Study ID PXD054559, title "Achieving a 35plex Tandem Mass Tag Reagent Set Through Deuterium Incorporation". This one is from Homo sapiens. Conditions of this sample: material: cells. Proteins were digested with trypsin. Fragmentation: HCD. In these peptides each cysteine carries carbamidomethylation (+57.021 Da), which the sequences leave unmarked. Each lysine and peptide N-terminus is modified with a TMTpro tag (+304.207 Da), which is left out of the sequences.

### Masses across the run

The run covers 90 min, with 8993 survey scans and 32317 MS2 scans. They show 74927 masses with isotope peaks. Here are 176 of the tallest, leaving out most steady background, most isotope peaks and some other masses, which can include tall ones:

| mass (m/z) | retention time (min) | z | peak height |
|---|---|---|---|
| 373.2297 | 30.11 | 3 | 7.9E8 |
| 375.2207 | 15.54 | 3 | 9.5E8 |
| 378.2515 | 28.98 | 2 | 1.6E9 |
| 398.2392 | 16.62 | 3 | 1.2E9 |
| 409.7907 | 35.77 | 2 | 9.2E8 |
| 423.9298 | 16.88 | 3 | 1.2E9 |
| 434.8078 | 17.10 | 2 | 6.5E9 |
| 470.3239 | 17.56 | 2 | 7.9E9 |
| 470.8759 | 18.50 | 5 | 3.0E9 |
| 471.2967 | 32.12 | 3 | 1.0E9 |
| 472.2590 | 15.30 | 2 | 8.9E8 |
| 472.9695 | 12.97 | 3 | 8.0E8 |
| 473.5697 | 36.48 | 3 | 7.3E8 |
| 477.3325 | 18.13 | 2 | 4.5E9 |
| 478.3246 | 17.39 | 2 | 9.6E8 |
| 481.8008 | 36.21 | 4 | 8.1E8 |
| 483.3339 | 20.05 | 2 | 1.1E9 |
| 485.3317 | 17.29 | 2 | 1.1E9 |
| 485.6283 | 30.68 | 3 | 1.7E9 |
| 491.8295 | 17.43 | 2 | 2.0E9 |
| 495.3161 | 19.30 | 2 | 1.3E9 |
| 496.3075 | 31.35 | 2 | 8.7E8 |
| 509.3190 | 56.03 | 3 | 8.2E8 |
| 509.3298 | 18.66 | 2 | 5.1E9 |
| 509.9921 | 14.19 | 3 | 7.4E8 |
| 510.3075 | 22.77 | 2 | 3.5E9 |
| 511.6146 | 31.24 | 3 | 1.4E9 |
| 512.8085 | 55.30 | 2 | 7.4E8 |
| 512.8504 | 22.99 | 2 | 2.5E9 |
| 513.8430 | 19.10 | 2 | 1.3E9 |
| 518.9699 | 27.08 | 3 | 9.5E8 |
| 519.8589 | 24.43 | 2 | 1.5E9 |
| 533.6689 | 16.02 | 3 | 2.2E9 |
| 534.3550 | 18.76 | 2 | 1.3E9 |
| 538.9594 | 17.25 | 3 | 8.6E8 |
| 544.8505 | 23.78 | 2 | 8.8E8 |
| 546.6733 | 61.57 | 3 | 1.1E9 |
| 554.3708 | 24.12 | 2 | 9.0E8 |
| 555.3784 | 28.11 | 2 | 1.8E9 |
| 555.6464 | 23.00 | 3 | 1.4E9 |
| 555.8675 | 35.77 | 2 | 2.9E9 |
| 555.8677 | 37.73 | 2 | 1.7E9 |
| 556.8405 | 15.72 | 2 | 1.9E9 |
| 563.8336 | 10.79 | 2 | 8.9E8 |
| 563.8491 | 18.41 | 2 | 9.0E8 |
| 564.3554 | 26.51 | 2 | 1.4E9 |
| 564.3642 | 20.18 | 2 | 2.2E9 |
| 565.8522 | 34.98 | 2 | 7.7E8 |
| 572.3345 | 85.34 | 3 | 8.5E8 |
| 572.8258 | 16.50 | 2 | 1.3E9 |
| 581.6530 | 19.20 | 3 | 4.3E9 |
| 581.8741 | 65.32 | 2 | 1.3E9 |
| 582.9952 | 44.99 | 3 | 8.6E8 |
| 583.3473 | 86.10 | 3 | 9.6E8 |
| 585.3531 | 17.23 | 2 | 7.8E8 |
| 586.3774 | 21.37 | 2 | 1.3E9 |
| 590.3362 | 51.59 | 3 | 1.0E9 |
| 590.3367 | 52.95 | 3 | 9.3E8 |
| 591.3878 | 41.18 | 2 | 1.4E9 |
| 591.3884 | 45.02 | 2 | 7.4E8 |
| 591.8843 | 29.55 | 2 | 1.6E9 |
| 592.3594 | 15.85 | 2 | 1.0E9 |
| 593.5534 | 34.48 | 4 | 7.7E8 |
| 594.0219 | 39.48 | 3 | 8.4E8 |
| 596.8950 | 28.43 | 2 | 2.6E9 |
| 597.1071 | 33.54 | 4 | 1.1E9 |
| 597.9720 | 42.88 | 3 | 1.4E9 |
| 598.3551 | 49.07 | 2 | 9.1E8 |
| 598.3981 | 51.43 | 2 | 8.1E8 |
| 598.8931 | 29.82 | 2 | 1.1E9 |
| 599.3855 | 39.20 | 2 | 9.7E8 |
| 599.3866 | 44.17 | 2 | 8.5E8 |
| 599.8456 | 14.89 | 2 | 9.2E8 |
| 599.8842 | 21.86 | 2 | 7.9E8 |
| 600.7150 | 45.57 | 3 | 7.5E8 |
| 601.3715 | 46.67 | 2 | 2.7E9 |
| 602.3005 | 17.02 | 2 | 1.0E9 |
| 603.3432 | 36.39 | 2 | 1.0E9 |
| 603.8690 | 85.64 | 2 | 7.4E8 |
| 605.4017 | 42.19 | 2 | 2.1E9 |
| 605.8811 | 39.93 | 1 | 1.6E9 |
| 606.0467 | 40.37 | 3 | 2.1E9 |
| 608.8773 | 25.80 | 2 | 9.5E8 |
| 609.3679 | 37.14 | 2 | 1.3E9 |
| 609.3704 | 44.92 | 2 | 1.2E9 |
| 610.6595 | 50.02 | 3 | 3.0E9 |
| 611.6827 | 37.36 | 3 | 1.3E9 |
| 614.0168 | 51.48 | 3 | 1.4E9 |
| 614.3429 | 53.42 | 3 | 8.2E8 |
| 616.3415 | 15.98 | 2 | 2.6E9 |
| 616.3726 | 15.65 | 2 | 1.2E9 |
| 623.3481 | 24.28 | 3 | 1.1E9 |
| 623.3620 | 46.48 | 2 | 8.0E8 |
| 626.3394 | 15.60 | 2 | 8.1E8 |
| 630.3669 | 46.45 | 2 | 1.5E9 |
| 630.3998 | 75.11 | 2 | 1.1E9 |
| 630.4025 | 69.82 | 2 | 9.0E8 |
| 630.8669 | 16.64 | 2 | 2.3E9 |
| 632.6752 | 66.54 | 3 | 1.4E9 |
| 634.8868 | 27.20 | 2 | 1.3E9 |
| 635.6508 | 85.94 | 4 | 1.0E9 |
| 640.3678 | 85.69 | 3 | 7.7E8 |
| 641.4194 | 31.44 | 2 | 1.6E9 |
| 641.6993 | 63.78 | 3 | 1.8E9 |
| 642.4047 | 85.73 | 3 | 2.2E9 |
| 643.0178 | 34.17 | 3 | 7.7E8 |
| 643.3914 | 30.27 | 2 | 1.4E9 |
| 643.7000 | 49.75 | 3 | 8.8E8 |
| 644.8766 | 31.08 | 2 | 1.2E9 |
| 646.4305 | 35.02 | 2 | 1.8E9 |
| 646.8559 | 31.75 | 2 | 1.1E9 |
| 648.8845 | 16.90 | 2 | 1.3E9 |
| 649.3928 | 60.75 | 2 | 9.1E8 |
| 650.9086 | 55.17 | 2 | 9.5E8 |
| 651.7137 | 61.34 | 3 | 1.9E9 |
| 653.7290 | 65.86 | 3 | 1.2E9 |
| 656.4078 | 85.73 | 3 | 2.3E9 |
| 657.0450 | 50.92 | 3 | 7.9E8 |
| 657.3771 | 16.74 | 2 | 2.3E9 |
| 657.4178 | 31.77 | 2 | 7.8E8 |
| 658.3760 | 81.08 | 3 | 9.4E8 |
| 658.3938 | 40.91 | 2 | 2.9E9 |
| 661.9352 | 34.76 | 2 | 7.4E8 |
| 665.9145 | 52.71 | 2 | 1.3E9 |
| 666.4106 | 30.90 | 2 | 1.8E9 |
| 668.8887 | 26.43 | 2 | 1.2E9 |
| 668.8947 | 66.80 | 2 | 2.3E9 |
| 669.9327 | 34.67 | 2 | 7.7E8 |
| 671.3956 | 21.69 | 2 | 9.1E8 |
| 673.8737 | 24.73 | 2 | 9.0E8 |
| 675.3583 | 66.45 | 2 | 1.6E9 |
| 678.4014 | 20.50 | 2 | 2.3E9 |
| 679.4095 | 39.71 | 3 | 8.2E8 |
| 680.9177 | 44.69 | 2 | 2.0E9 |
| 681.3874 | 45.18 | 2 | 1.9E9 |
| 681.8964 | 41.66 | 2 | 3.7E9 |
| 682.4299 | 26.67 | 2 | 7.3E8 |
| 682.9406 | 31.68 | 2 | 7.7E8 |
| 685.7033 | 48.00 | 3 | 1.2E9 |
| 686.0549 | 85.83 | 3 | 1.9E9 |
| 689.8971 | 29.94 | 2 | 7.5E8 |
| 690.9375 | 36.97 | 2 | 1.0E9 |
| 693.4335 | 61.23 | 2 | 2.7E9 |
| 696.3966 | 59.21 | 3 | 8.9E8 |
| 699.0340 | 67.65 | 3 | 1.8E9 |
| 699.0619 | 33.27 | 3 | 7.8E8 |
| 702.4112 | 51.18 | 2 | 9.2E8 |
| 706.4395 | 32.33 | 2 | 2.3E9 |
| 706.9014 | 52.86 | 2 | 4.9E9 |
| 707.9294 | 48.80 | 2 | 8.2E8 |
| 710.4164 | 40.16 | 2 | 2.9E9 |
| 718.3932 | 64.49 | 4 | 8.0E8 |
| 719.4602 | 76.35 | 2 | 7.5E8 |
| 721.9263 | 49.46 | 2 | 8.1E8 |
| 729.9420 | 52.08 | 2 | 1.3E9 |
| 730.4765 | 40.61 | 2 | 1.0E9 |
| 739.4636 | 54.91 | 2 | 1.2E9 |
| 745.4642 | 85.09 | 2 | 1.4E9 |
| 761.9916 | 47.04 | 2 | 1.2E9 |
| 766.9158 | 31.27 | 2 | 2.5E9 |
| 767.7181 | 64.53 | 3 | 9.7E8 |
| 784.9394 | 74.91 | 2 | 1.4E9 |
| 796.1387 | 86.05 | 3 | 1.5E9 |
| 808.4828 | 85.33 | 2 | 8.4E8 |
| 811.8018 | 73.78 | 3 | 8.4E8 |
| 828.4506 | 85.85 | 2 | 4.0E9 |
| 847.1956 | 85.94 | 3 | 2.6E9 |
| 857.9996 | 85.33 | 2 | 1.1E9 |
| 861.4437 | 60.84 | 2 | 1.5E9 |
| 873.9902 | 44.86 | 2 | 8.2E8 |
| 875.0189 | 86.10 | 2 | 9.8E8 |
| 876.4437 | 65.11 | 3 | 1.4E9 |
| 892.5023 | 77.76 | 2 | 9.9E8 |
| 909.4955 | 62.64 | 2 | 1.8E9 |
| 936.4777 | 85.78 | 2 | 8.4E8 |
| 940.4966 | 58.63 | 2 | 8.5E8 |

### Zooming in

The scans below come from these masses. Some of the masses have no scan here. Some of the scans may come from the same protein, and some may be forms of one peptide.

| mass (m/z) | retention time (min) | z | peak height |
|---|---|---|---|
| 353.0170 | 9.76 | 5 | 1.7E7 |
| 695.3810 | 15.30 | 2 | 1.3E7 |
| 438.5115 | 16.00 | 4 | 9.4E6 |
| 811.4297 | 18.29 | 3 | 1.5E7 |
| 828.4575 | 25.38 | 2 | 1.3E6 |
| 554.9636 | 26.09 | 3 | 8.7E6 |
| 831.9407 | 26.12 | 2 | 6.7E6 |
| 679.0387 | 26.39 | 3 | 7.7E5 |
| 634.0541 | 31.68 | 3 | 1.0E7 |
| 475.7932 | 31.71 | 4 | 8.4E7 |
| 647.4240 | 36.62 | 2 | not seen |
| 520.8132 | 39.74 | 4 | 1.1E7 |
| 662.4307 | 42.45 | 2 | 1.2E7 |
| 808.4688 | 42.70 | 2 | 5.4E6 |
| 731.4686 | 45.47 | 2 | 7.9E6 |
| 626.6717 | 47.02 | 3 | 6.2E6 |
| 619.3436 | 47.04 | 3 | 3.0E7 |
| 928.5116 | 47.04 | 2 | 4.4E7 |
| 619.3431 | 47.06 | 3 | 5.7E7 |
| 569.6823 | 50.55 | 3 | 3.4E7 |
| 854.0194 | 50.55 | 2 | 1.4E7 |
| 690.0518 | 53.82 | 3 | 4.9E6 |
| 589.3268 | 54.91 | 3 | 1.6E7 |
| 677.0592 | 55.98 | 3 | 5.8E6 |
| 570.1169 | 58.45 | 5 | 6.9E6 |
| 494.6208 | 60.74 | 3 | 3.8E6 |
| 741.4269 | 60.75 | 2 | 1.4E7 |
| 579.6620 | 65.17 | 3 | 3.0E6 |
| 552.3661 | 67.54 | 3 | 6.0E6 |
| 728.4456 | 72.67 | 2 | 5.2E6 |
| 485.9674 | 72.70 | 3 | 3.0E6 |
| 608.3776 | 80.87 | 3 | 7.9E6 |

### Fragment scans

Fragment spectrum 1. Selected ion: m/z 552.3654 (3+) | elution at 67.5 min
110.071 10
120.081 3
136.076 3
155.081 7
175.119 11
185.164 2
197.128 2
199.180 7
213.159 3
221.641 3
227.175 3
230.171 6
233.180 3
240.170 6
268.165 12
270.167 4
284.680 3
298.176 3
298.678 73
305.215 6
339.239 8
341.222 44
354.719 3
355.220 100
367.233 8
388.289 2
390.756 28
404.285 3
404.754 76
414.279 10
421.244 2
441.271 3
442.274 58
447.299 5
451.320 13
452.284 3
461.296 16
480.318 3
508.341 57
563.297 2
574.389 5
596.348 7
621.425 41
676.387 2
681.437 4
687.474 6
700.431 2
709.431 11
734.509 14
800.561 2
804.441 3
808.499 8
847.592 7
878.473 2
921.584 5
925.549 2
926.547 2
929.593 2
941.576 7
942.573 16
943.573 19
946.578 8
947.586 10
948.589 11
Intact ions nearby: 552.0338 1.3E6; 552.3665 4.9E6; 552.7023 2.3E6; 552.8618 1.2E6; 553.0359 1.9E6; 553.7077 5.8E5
Top candidate: HPGLVLILGK (confident)
Marked peaks:
b4^2: 355.220
b5^2: 404.754
b3^2: 298.678
b1: 442.274
y2: 508.341
y3: 621.425
b6^2: 461.296
y4: 734.509
y1: 451.320
internal-PGL: 268.165
b4: 709.431
a1: 414.279
immonium H: 110.071
internal-PGLV: 367.233
b5: 808.499
internal-PG: 155.081
b3: 596.348
y5: 847.592
internal-LI-CO: 199.180
whole tag: 305.215
b6: 921.584
b2^2: 270.167
a4: 681.437
internal-PGLVL: 480.318
internal-LI: 227.175
b1^2: 221.641
internal-LV: 213.159
internal-LV-CO: 185.164

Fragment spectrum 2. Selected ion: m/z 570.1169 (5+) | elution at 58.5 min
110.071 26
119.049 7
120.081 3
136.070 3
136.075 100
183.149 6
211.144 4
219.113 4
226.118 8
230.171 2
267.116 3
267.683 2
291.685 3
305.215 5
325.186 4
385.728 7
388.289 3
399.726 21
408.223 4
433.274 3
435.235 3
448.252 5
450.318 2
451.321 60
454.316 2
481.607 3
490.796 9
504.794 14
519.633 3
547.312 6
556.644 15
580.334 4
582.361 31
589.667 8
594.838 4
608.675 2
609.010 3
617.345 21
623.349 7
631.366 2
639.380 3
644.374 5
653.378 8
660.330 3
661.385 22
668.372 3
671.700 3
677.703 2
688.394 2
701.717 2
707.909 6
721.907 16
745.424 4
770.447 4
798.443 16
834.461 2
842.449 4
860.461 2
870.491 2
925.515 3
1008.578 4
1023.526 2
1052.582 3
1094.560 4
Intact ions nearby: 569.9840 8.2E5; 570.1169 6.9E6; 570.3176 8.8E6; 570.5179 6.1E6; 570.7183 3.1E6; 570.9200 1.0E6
Top candidate: QLDHPLPTVHPQVTYAYMK (confident)
Marked peaks:
immonium Y: 136.075
y1: 451.321
y2: 582.361
immonium H: 110.071
b3: 661.385
b4^2: 399.726
b10^2: 721.907
b4: 798.443
b12^3: 556.644
b6^2: 504.794
b13^3: 589.667
internal-PQ: 226.118
b9^2: 653.378
b14^3: 623.349
internal-PL-CO: 183.149
b5^2: 448.252
b9-H2O^2: 644.374
whole tag: 305.215
b6: 1008.578
y3: 745.424
internal-PQV: 325.186
internal-PL: 211.144
a4: 770.447
b8-H2O^2: 594.838
b10^3: 481.607
internal-PTVH: 435.235
y2^2: 291.685
b1: 433.274
b14-H2O^2: 925.515
b15^3: 677.703
b12^2: 834.461

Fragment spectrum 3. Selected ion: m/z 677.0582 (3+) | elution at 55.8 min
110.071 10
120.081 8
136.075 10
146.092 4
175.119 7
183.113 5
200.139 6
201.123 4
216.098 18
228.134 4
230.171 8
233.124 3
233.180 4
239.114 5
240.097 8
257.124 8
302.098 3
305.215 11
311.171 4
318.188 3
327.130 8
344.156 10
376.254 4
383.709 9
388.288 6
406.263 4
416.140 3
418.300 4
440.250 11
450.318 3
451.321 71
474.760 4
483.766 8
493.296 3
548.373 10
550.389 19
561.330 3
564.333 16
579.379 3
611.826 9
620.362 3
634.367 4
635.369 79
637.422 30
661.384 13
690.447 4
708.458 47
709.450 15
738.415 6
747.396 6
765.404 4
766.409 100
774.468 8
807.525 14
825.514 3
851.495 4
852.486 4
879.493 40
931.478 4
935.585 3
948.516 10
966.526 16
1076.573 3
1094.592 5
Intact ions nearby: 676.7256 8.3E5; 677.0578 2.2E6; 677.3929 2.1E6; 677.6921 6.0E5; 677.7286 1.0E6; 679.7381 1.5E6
Top candidate: TSAAMLSQQVASVK (confident)
Marked peaks:
b5: 766.409
b4: 635.369
y1: 451.321
y4: 708.458
b6: 879.493
y3: 637.422
y2: 550.389
internal-SQ: 216.098
b7: 966.526
b3: 564.333
y5: 807.525
whole tag: 305.215
b7-H2O: 948.516
internal-SQQ: 344.156
internal-QQ: 257.124
a5: 738.415
internal-QV-CO: 200.139
b8: 1094.592
internal-LS-H2O: 183.113
internal-QV: 228.134
b1: 406.263
a6: 851.495
y4-H2O: 690.447
internal-LS: 201.123
b8-H2O: 1076.573
b2: 493.296
y6: 935.585

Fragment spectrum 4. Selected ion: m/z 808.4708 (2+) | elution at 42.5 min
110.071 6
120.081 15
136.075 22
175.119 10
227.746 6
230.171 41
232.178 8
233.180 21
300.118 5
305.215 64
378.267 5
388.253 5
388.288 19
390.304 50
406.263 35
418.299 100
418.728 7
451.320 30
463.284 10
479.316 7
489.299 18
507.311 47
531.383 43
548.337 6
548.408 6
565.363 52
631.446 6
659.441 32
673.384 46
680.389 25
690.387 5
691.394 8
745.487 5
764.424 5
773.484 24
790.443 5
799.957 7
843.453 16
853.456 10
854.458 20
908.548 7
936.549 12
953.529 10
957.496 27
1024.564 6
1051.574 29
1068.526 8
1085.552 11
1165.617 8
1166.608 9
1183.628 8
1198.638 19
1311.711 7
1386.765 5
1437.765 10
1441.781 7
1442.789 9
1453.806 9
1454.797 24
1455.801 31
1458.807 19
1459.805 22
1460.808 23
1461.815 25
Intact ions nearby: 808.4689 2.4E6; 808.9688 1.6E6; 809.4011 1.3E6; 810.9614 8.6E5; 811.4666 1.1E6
Top candidate: ILQNYDNK (confident)
Marked peaks:
b1: 418.299
whole tag: 305.215
y2: 565.363
a1: 390.304
b2: 531.383
b3: 659.441
y1: 451.320
b6: 1051.574
y5: 957.496
y3: 680.389
b4: 773.484
immonium Y: 136.075
y7: 1198.638
y4: 843.453
b5: 936.549
y6: 1085.552
y6-NH3: 1068.526
b7: 1165.617
precursor-NH3^2: 799.957
a5: 908.548
y2-NH3: 548.337
a3: 631.446
a4: 745.487

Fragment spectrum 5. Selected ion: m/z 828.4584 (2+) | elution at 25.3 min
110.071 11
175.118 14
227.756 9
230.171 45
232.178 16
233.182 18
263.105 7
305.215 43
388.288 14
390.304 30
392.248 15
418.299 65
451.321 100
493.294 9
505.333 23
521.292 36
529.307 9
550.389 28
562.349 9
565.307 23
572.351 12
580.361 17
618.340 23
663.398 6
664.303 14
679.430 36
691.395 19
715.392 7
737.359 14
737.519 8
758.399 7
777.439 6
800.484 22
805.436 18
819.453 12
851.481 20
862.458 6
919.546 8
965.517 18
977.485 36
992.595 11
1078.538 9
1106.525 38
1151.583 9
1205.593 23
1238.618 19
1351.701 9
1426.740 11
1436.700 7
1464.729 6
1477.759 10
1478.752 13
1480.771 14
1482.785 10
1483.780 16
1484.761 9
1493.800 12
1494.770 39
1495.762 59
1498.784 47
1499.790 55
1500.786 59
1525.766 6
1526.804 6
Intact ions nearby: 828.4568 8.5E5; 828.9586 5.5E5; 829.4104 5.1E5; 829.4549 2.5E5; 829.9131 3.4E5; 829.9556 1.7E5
Top candidate: LSGENGDEVK (confident)
Marked peaks:
y1: 451.321
b1: 418.299
whole tag: 305.215
b8: 1106.525
b7: 977.485
y3: 679.430
a1: 390.304
y2: 550.389
b9: 1205.593
b2: 505.333
y5: 851.481
b4: 691.395
y9: 1238.618
b5: 805.436
y6: 965.517
precursor-H2O^2: 819.453
y8: 1151.583
b3: 562.349
a8: 1078.538
b6: 862.458
a4: 663.398
y4-NH3: 777.439

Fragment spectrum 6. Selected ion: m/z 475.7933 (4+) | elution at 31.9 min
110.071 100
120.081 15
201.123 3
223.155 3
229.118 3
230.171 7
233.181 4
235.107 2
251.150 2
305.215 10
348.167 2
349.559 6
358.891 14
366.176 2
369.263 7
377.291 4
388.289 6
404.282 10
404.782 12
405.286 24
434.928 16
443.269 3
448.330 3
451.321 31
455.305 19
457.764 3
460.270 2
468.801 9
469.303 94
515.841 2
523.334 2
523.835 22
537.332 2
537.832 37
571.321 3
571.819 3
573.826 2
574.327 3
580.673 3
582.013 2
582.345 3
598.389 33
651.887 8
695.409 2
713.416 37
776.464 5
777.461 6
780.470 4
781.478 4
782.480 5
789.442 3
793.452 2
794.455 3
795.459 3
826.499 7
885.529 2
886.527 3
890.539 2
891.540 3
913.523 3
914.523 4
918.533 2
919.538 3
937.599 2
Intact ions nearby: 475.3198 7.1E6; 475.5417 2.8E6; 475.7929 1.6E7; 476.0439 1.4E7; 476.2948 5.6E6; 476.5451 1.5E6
Top candidate: KAEHLDFK (confident)
Marked peaks:
immonium H: 110.071
b3^2: 469.303
b4^2: 537.832
y3: 713.416
y2: 598.389
y1: 451.321
b6^3: 434.928
immonium F: 120.081
b4^3: 358.891
b2^2: 404.782
whole tag: 305.215
b6^2: 651.887
y4: 826.499
b1^2: 369.263
internal-LD: 229.118
internal-LD-CO: 201.123
internal-HL-CO: 223.155
internal-HL: 251.150
b3: 937.599
y3-H2O: 695.409
internal-HLD: 366.176

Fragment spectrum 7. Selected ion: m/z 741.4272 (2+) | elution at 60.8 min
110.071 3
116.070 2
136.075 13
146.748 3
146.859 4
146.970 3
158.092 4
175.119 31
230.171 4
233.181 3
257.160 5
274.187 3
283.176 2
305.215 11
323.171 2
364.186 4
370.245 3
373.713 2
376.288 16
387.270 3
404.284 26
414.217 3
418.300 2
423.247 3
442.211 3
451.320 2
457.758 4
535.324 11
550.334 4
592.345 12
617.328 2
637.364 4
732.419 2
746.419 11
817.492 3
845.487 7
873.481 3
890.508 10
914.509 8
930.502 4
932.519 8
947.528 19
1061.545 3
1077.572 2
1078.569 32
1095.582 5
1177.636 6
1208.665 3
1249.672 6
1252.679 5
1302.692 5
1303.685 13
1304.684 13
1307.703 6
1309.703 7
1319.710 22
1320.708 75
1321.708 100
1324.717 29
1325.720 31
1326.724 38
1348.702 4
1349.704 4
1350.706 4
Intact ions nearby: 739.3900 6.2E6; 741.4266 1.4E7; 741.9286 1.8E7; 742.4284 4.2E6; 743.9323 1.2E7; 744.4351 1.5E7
Top candidate: VMGPGVSYLVR (confident)
Marked peaks:
y10: 1078.569
y1: 175.119
b1: 404.284
y9: 947.528
a1: 376.288
immonium Y: 136.075
b3: 592.345
whole tag: 305.215
b5: 746.419
b2: 535.324
y8: 890.508
b7: 932.519
b7-H2O: 914.509
b6: 845.487
b8: 1095.582
y2-NH3: 257.160
y9-NH3: 930.502
y5: 637.364
y1-NH3: 158.092
y4: 550.334
internal-SYL: 364.186
a6: 817.492
y8-NH3: 873.481
y2: 274.187
b9: 1208.665
y10-NH3: 1061.545
y3: 387.270
y3-NH3: 370.245
precursor-H2O^2: 732.419
b8-H2O: 1077.572
internal-PGVSYL: 617.328

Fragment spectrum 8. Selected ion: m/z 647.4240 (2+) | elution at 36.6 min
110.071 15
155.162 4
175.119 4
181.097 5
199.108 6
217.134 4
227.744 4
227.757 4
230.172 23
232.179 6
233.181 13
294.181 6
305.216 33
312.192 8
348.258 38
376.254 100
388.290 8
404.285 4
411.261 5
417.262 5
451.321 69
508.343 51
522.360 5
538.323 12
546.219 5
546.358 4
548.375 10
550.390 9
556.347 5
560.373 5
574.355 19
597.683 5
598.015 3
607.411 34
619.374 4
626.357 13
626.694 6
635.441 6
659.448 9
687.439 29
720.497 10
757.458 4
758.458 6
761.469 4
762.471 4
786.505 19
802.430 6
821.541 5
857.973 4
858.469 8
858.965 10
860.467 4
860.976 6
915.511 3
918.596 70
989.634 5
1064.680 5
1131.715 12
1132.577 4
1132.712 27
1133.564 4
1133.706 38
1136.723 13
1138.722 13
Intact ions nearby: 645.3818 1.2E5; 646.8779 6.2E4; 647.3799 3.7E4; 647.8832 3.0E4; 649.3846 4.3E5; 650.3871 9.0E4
Top candidate: APTIVGK (confident)
Marked peaks:
b1: 376.254
y6: 918.596
y1: 451.321
y2: 508.343
a1: 348.258
y3: 607.411
whole tag: 305.216
b4: 687.439
b5: 786.505
b3: 574.355
y4: 720.497
internal-PTI: 312.192
internal-PT: 199.108
internal-PTI-H2O: 294.181
internal-PT-H2O: 181.097
internal-PTIV: 411.261
y5: 821.541
b3-H2O: 556.347
a3: 546.358

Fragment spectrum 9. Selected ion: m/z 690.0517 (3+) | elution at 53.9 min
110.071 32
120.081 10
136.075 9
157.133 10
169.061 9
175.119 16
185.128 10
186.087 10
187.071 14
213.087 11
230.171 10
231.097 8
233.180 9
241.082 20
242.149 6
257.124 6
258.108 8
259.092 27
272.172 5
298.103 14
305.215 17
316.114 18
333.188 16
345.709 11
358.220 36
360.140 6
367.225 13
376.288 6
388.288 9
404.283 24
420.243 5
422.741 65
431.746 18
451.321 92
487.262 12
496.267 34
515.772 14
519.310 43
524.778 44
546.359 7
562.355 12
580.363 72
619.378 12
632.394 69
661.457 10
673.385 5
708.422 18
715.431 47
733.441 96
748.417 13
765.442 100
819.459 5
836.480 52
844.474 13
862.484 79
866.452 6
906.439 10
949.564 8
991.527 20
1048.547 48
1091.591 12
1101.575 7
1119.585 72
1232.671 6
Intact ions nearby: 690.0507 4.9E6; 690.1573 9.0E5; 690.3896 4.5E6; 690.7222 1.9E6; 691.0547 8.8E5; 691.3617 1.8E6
Top candidate: VDLTEEGALAGQEK (confident)
Marked peaks:
y4: 765.442
b4: 733.441
y1: 451.321
b5: 862.484
y2: 580.363
b8: 1119.585
b3: 632.394
y5: 836.480
b7: 1048.547
b4-H2O: 715.431
b2: 519.310
internal-EE: 259.092
b1: 404.283
internal-EE-H2O: 241.082
b6: 991.527
internal-EEG: 316.114
y3: 708.422
whole tag: 305.215
internal-EEG-H2O: 298.103
internal-EG: 187.071
y4-NH3: 748.417
b5-H2O: 844.474
a8: 1091.591
y2-H2O: 562.355
y3-H2O^2: 345.709
internal-TE-H2O: 213.087
internal-GQ: 186.087
internal-AL-CO: 157.133
internal-AL: 185.128
internal-EG-H2O: 169.061
y6: 949.564
internal-QE: 258.108
internal-TE: 231.097
b8-H2O: 1101.575
internal-GAL: 242.149
internal-AGQ: 257.124
internal-TEE: 360.140
a1: 376.288
b9: 1232.671
y5-NH3: 819.459

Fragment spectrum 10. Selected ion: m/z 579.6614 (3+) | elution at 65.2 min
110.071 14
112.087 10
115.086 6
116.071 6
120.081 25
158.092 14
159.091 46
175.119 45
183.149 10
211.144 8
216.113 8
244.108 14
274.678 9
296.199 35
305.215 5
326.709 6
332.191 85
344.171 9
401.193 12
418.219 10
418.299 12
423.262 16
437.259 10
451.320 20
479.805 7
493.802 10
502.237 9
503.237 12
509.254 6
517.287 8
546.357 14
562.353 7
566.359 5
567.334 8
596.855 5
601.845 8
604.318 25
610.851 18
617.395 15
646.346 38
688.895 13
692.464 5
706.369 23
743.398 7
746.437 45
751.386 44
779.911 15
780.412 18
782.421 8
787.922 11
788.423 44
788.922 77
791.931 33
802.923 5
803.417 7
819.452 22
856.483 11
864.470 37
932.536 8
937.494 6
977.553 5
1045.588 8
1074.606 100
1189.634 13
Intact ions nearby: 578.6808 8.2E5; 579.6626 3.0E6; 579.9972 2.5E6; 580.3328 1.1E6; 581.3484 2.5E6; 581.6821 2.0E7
Top candidate: SRDPIIFSVGWR (confident)
Marked peaks:
y9: 1074.606
b3^2: 332.191
immonium W: 159.091
y1: 175.119
y6: 751.386
b3-NH3: 646.346
y7: 864.470
immonium F: 120.081
y5: 604.318
b8^2: 610.851
internal-GW: 244.108
y1-NH3: 158.092
b10^2: 688.895
y10: 1189.634
y3-NH3: 401.193
b5-NH3: 856.483
internal-PI-CO: 183.149
immonium R-NH3: 112.087
b6^2: 493.802
y3: 418.219
b5^2: 437.259
y2-NH3: 344.171
b2^2: 274.678
b8-H2O^2: 601.845
y4: 517.287
internal-GW-CO: 216.113
b7^2: 567.334
internal-PI: 211.144
b4-NH3: 743.398
whole tag: 305.215
y8: 977.553

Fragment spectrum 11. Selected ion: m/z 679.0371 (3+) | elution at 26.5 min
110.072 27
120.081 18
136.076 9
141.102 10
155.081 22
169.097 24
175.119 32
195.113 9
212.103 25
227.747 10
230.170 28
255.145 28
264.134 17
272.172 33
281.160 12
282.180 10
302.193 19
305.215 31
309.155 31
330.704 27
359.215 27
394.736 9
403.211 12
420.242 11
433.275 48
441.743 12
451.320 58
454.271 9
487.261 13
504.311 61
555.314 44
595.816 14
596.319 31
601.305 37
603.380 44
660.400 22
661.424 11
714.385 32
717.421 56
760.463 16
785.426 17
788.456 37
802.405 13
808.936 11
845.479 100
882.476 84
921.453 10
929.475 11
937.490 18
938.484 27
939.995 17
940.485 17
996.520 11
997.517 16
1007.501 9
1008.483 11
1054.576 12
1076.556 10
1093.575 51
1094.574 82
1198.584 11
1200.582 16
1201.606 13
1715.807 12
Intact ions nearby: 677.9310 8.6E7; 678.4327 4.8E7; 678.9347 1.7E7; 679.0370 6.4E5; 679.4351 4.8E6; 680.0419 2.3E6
Top candidate: QAVGGAGPPNPAINGSAPR (confident)
Marked peaks:
b7: 845.479
y9: 882.476
b2: 504.311
b5: 717.421
y11: 1093.575
b1: 433.275
b3: 603.380
y6: 601.305
b6: 788.456
y2: 272.172
y1: 175.119
y7: 714.385
internal-PPN: 309.155
whole tag: 305.215
y2-NH3: 255.145
internal-PN: 212.103
internal-PA: 169.097
internal-GP: 155.081
b4: 660.400
y8: 785.426
a6: 760.463
y12^2: 595.816
y5: 487.261
y9^2: 441.743
y10: 996.520
internal-PA-CO: 141.102
y11-NH3: 1076.556
internal-PAI: 282.180
internal-PP: 195.113

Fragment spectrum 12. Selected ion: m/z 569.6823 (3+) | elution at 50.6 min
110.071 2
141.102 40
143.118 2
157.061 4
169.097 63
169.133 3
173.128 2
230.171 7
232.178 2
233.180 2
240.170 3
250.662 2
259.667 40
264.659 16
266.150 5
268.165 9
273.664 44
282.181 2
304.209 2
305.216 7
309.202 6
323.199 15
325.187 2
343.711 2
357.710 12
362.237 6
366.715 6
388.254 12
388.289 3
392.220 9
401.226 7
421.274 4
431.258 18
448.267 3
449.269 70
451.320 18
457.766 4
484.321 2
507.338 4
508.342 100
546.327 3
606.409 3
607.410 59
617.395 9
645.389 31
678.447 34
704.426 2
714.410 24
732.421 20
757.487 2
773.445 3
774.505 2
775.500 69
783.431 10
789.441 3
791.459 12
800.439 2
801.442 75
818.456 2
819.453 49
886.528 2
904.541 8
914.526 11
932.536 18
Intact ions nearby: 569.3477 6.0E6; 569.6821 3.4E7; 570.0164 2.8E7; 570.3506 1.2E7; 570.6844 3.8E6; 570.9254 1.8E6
Top candidate: GSPVSSLPAVGK (confident)
Marked peaks:
y2: 508.342
b6-H2O: 801.442
b2: 449.269
y5: 775.500
internal-PA: 169.097
y3: 607.410
b6: 819.453
internal-PA-CO: 141.102
y4: 678.447
b4: 645.389
b5-H2O: 714.410
b5: 732.421
b7: 932.536
y1: 451.320
b2-H2O: 431.258
y5^2: 388.254
a6: 791.459
b7-H2O: 914.526
a4: 617.395
internal-PAV: 268.165
a7: 904.541
whole tag: 305.216
b1: 362.237
a2: 421.274
y3^2: 304.209
a5: 704.426
internal-LPA: 282.181
internal-PAVG: 325.187

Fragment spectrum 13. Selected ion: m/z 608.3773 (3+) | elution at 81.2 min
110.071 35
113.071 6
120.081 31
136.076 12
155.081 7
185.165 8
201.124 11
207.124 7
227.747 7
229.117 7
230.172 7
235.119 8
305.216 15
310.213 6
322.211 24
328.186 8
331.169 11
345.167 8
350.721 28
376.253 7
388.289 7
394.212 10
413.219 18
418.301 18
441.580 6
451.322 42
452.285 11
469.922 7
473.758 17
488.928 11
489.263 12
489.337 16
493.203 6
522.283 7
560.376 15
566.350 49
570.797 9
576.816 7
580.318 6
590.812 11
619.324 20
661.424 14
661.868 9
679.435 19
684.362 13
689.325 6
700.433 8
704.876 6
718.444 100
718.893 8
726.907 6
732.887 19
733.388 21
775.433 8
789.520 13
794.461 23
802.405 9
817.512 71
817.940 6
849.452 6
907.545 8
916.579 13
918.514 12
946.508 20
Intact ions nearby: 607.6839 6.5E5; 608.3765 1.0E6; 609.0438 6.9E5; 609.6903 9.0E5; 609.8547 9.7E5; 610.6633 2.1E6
Top candidate: IAATGVVLDLDK (confident)
Marked peaks:
b5: 718.444
b6: 817.512
y2: 566.350
y1: 451.322
y4: 794.461
y3: 679.435
b1: 418.301
b2: 489.337
whole tag: 305.216
b3: 560.376
b4: 661.424
b7: 916.579
a6: 789.520
internal-LD-CO: 201.124
b5-H2O: 700.433
internal-VLD: 328.186
y5: 907.545
internal-LD: 229.117

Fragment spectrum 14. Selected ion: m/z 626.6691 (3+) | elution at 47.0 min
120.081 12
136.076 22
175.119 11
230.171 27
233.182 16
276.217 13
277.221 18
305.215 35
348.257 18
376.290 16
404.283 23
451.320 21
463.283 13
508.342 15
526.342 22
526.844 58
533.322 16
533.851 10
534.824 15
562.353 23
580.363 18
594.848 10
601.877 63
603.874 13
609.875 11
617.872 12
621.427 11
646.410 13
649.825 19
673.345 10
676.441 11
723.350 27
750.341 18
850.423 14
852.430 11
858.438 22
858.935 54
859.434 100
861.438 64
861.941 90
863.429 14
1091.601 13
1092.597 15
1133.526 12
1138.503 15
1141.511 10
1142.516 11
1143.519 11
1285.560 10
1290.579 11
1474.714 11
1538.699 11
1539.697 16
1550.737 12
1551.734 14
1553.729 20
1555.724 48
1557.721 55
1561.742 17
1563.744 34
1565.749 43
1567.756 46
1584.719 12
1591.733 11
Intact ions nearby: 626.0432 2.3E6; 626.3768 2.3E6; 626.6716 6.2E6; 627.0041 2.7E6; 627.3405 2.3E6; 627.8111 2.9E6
Top candidate: VELVTGEEDEK plus a sodium ion in place of a proton (+21.982 Da), site not determined (possible)
Marked peaks:
whole tag: 305.215
b1: 404.283
y2-H2O: 562.353
y1: 451.320
y2: 580.363
b2: 533.322
a1: 376.290
b3: 646.410
y7: 1133.526
y10: 1474.714
y9^2: 673.345

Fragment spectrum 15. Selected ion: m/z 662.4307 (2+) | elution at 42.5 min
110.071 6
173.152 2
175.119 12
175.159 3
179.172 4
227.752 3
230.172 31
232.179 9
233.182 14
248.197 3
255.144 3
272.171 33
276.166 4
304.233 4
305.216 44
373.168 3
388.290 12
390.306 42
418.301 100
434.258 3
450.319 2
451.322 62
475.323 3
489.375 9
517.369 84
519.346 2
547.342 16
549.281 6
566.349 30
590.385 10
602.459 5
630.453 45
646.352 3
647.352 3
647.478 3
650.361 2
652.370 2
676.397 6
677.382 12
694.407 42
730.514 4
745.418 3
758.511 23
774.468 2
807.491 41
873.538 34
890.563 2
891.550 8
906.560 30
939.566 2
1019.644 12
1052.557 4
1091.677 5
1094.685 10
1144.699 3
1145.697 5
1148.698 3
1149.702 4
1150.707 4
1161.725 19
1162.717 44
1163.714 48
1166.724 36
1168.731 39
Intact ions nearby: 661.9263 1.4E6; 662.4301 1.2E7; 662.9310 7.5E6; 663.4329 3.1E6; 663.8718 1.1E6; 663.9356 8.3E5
Top candidate: LVLAGDK (likely)
Marked peaks:
b1: 418.301
b2: 517.369
y1: 451.322
b3: 630.453
whole tag: 305.216
y4: 694.407
a1: 390.306
y5: 807.491
b6: 873.538
y6: 906.560
y2: 566.349
b5: 758.511
y4-NH3: 677.382
a2: 489.375
y4-H2O: 676.397
a3: 602.459
a5: 730.514

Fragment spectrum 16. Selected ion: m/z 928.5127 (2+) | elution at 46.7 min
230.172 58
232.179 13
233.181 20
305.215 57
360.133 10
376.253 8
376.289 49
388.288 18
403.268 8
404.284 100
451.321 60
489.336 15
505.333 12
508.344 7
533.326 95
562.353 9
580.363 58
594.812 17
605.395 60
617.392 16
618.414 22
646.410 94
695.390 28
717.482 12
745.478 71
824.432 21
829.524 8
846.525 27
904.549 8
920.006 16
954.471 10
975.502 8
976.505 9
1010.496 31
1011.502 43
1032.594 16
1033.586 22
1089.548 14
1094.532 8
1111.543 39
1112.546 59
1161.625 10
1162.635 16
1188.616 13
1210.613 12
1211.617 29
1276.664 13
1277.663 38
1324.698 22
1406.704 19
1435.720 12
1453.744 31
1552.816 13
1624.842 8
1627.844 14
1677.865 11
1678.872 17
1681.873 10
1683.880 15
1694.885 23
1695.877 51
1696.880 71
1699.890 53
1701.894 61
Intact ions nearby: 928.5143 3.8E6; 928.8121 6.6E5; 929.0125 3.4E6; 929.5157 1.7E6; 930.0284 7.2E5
Top candidate: VELVTGEEDEK (confident)
Marked peaks:
b1: 404.284
b2: 533.326
b3: 646.410
b4: 745.478
y1: 451.321
y2: 580.363
whole tag: 305.215
a1: 376.289
y7: 1111.543
y6: 1010.496
y3: 695.390
b5: 846.525
a3: 618.414
y4: 824.432
b7: 1032.594
precursor-NH3^2: 920.006
b9: 1276.664
a2: 505.333
y10-NH3: 1435.720
a4: 717.482
y8: 1210.613
b8: 1161.625
y2-H2O: 562.353

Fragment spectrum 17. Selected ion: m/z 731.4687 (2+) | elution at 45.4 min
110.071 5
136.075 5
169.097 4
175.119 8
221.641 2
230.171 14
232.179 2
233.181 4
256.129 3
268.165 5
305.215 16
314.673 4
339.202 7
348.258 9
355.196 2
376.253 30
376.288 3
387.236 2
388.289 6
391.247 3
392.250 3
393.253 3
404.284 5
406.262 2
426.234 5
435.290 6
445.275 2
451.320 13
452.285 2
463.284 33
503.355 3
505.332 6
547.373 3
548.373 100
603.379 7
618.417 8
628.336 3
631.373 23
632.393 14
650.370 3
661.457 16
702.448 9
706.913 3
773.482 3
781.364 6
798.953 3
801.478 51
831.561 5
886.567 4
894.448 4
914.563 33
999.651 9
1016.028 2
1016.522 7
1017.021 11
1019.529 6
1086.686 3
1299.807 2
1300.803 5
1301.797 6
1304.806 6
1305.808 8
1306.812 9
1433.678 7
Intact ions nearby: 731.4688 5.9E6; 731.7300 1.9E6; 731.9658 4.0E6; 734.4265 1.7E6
Top candidate: ASPAVALPK (confident)
Marked peaks:
y2: 548.373
b6: 801.478
b2: 463.284
b7: 914.563
b1: 376.253
b4: 631.373
y3: 661.457
whole tag: 305.215
y1: 451.320
y7: 999.651
a1: 348.258
a4: 603.379
internal-PAVA: 339.202
a2: 435.290
y5: 831.561
internal-PAV: 268.165
a7: 886.567
internal-PA: 169.097
a6: 773.482
internal-SPA: 256.129
y8: 1086.686
b2-H2O: 445.275
internal-SPAV: 355.196
internal-PAVAL: 452.285

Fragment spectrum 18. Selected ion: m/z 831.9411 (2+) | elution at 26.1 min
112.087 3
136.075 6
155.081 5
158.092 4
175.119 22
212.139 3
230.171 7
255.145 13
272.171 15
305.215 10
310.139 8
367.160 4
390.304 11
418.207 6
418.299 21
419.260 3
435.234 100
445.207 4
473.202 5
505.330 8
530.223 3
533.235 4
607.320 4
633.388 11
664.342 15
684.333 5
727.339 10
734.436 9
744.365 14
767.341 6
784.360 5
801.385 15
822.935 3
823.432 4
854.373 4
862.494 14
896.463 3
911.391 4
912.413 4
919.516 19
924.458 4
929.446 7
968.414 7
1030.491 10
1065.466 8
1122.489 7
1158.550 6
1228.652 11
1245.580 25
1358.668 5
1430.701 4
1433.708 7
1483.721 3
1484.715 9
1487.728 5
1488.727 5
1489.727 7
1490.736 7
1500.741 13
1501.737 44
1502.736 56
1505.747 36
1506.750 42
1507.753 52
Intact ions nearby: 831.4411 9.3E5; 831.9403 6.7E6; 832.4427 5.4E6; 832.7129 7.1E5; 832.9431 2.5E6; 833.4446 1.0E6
Top candidate: LSQTQGPPDYPR (confident)
Marked peaks:
y3: 435.234
y11: 1245.580
y1: 175.119
b1: 418.299
b6: 919.516
y2: 272.171
y7: 801.385
y6: 744.365
b5: 862.494
y2-NH3: 255.145
b9: 1228.652
a1: 390.304
b3: 633.388
whole tag: 305.215
y6-NH3: 727.339
y9: 1030.491
b4: 734.436
b2: 505.330
internal-PPD: 310.139
y8: 929.446
y10: 1158.550
immonium Y: 136.075
y3-NH3: 418.207
internal-GP: 155.081
y7-NH3: 784.360
internal-PPDY: 473.202
y4-NH3: 533.235
y8-NH3: 912.413
internal-SQTQ: 445.207
precursor-NH3^2: 823.432
internal-GPPD: 367.160
y1-NH3: 158.092
precursor-H2O^2: 822.935
immonium R-NH3: 112.087

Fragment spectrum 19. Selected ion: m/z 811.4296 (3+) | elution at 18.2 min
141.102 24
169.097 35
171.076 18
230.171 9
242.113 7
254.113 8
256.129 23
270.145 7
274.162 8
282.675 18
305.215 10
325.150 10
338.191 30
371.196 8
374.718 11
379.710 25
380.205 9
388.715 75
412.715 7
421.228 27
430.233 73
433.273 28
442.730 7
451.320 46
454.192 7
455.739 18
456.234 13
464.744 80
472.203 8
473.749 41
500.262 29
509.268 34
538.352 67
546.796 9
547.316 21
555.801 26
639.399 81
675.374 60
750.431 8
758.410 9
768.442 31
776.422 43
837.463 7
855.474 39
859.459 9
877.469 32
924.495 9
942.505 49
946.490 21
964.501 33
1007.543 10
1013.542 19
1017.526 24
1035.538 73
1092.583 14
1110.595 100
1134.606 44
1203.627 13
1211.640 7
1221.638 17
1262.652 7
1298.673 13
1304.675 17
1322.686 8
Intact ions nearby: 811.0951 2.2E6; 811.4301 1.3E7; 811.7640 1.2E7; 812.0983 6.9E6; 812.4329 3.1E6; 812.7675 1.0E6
Top candidate: QNQTTSAVSTPASSETSK (confident)
Marked peaks:
y8: 1110.595
y3: 639.399
b7: 1035.538
y2: 538.352
b3: 675.374
y6: 942.505
y1: 451.320
b8: 1134.606
b4: 776.422
y5: 855.474
internal-PA: 169.097
b6: 964.501
b5: 877.469
y4: 768.442
b1: 433.273
y8^2: 555.801
internal-PA-CO: 141.102
b7-H2O: 1017.526
internal-PAS: 256.129
b2: 547.316
b6-H2O: 946.490
y7: 1013.542
b10-H2O: 1304.675
b9: 1221.638
y8-H2O: 1092.583
b9-H2O: 1203.627
y10: 1298.673
whole tag: 305.215
a7: 1007.543
b4-H2O: 758.410
y8-H2O^2: 546.796
y6-H2O: 924.495
b5-H2O: 859.459
y4-H2O: 750.431
b10: 1322.686
internal-PASSE: 472.203
internal-TPA: 270.145
y9: 1211.640
y5-H2O: 837.463

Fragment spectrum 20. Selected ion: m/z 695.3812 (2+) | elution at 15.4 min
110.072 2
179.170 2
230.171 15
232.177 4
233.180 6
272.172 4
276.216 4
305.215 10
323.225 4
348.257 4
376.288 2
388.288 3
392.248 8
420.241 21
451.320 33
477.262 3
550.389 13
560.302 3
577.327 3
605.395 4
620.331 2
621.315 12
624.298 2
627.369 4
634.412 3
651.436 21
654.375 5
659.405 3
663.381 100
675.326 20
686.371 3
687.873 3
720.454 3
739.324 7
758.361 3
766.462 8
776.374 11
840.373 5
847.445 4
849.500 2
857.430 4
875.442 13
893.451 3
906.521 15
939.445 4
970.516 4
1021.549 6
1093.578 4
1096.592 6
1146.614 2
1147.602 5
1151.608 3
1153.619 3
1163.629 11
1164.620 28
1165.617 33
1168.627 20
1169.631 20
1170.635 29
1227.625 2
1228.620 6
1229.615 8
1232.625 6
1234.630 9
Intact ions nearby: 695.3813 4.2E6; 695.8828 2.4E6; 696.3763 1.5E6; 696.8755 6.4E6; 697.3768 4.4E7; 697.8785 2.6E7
Top candidate: DGM(ox)DTVK (confident)
Marked peaks:
precursor-CH4SO^2: 663.381
y1: 451.320
b1: 420.241
y3: 651.436
b4-CH4SO: 675.326
y6-CH4SO: 906.521
b6-CH4SO: 875.442
y2: 550.389
b5-CH4SO: 776.374
whole tag: 305.215
y4: 766.462
a1: 392.248
b4: 739.324
b5: 840.373
b6: 939.445
y6: 970.516
precursor-H2O^2: 686.371
b2: 477.262
b3-CH4SO: 560.302
y3-NH3: 634.412
y5-CH4SO: 849.500
b3: 624.298

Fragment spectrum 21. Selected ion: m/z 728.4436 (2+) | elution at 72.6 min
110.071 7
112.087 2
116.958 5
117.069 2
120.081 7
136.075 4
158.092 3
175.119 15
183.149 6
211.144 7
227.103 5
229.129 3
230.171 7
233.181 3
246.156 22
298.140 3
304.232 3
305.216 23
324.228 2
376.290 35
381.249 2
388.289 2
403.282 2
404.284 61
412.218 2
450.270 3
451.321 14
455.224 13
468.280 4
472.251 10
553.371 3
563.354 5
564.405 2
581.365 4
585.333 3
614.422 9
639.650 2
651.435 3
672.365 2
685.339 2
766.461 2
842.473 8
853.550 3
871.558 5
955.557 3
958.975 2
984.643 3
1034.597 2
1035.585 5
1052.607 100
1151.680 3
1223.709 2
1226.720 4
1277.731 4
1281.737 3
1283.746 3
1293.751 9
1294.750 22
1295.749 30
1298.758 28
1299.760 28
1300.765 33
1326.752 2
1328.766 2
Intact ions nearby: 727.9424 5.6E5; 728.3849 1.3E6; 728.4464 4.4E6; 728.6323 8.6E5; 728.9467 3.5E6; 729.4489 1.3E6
Top candidate: VPLIGSLPEAR (confident)
Marked peaks:
y10: 1052.607
b1: 404.284
a1: 376.290
whole tag: 305.216
y2: 246.156
y1: 175.119
y4-NH3: 455.224
y4: 472.251
b3: 614.422
y8: 842.473
internal-PL: 211.144
internal-PL-CO: 183.149
y10-NH3: 1035.585
b6: 871.558
internal-PE: 227.103
internal-PLIGSL: 581.365
internal-PLIGS: 468.280
y1-NH3: 158.092
y9: 955.557
b6-H2O: 853.550
y5: 585.333
internal-PEA: 298.140
y2-NH3: 229.129
b7: 984.643
y10-H2O: 1034.597
immonium R-NH3: 112.087
y6: 672.365
internal-PLI: 324.228
internal-PLIG: 381.249

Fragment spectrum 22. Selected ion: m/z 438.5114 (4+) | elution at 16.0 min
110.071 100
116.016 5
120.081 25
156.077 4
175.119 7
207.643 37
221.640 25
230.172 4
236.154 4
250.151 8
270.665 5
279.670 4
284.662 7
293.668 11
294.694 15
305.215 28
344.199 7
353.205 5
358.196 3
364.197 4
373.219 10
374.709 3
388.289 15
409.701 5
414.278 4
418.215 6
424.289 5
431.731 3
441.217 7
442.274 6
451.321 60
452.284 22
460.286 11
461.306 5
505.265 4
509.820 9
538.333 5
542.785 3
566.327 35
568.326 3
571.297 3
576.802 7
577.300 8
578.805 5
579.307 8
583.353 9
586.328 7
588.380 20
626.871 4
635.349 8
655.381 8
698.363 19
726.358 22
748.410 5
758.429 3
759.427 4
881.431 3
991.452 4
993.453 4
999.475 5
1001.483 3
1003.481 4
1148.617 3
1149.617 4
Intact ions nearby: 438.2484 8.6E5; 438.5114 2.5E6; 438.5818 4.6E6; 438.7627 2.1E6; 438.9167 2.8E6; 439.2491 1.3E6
Top candidate: HGSFVNKPTR (confident)
Marked peaks:
immonium H: 110.071
whole tag: 305.215
b1^2: 221.640
immonium F: 120.081
y5^2: 460.286
b3^2: 293.668
y3: 373.219
y7^2: 583.353
y6^2: 509.820
b2^2: 250.151
y9^2: 655.381
y1: 175.119
b3-H2O^2: 284.662
b3: 586.328
b1: 442.274
y8^2: 626.871
a1: 414.278
b4-H2O^2: 358.196

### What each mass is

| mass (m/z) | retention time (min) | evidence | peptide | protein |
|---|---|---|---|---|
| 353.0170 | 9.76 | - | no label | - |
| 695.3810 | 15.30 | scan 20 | DGM(ox)DTVK | RANBP2 |
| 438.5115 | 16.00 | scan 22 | HGSFVNKPTR | SHC1 |
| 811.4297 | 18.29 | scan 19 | QNQTTSAVSTPASSETSK | RANBP2 |
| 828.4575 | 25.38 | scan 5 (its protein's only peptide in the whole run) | LSGENGDEVK | COA1 (rests on one peptide) |
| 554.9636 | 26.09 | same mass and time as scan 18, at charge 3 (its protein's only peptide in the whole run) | LSQTQGPPDYPR | MRPL49 (rests on one peptide) |
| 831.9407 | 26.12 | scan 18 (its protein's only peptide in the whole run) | LSQTQGPPDYPR | MRPL49 (rests on one peptide) |
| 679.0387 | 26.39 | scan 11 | QAVGGAGPPNPAINGSAPR | SHC1 |
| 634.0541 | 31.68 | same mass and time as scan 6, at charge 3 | KAEHLDFK | RANBP2 |
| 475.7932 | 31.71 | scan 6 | KAEHLDFK | RANBP2 |
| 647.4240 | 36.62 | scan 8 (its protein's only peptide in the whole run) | APTIVGK | DDOST (rests on one peptide) |
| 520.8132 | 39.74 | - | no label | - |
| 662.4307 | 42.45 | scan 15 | LVLAGDK (uncertain) | - |
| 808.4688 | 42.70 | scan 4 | ILQNYDNK | RANBP2 (or a close relative) |
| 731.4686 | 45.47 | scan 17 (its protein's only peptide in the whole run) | ASPAVALPK | SGO1 (rests on one peptide) |
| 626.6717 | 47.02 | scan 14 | VELVTGEEDEK with a sodium ion in place of a proton (+21.982 Da) (unlocalised) (only a guess) | RANBP2, if the peptide is right |
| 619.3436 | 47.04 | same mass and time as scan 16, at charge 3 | VELVTGEEDEK | RANBP2 |
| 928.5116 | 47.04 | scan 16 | VELVTGEEDEK | RANBP2 |
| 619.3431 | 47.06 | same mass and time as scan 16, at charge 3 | VELVTGEEDEK | RANBP2 |
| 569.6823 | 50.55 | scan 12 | GSPVSSLPAVGK | ARID1B |
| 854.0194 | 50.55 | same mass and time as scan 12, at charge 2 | GSPVSSLPAVGK | ARID1B |
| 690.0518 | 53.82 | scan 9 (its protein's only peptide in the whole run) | VDLTEEGALAGQEK | RAB20 (rests on one peptide) |
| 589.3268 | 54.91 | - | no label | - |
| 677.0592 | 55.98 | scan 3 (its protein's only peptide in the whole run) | TSAAMLSQQVASVK | MIDEAS (rests on one peptide) |
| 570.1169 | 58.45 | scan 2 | QLDHPLPTVHPQVTYAYMK | MTOR |
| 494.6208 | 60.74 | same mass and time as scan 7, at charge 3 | VMGPGVSYLVR | SHC1 |
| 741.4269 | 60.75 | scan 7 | VMGPGVSYLVR | SHC1 |
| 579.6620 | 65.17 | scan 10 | SRDPIIFSVGWR | BMS1 |
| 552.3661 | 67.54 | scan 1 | HPGLVLILGK | ARID1B |
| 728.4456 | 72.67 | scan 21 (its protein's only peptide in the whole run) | VPLIGSLPEAR | QPCTL (rests on one peptide) |
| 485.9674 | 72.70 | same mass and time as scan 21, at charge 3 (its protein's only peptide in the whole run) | VPLIGSLPEAR | QPCTL (rests on one peptide) |
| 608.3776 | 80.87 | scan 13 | IAATGVVLDLDK | BMS1 |

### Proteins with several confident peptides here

- Scans 1 and 12: 2 peptides of AT-rich interactive domain-containing protein 1B (ARID1B, Q8NFD5). These scans cover residues 1154-1165 and 2038-2047 of its 2319 residues.
- Scans 4, 6, 16, 19 and 20: 5 peptides of E3 SUMO-protein ligase RanBP2 (RANBP2, P49792). These scans cover residues 1635-1652, 2023-2033, 2359-2366, 3178-3185 and 3194-3200 of its 3224 residues. 1 of the peptides could also come from a close relative. Scan 14 may belong here too.
- Scans 7, 11 and 22: 3 peptides of SHC-transforming protein 1 (SHC1, P29353). These scans cover residues 137-146, 155-165 and 438-456 of its 583 residues.
- Scans 10 and 13: 2 peptides of Ribosome biogenesis protein BMS1 homolog (BMS1, Q14692). These scans cover residues 938-949 and 1008-1019 of its 1282 residues.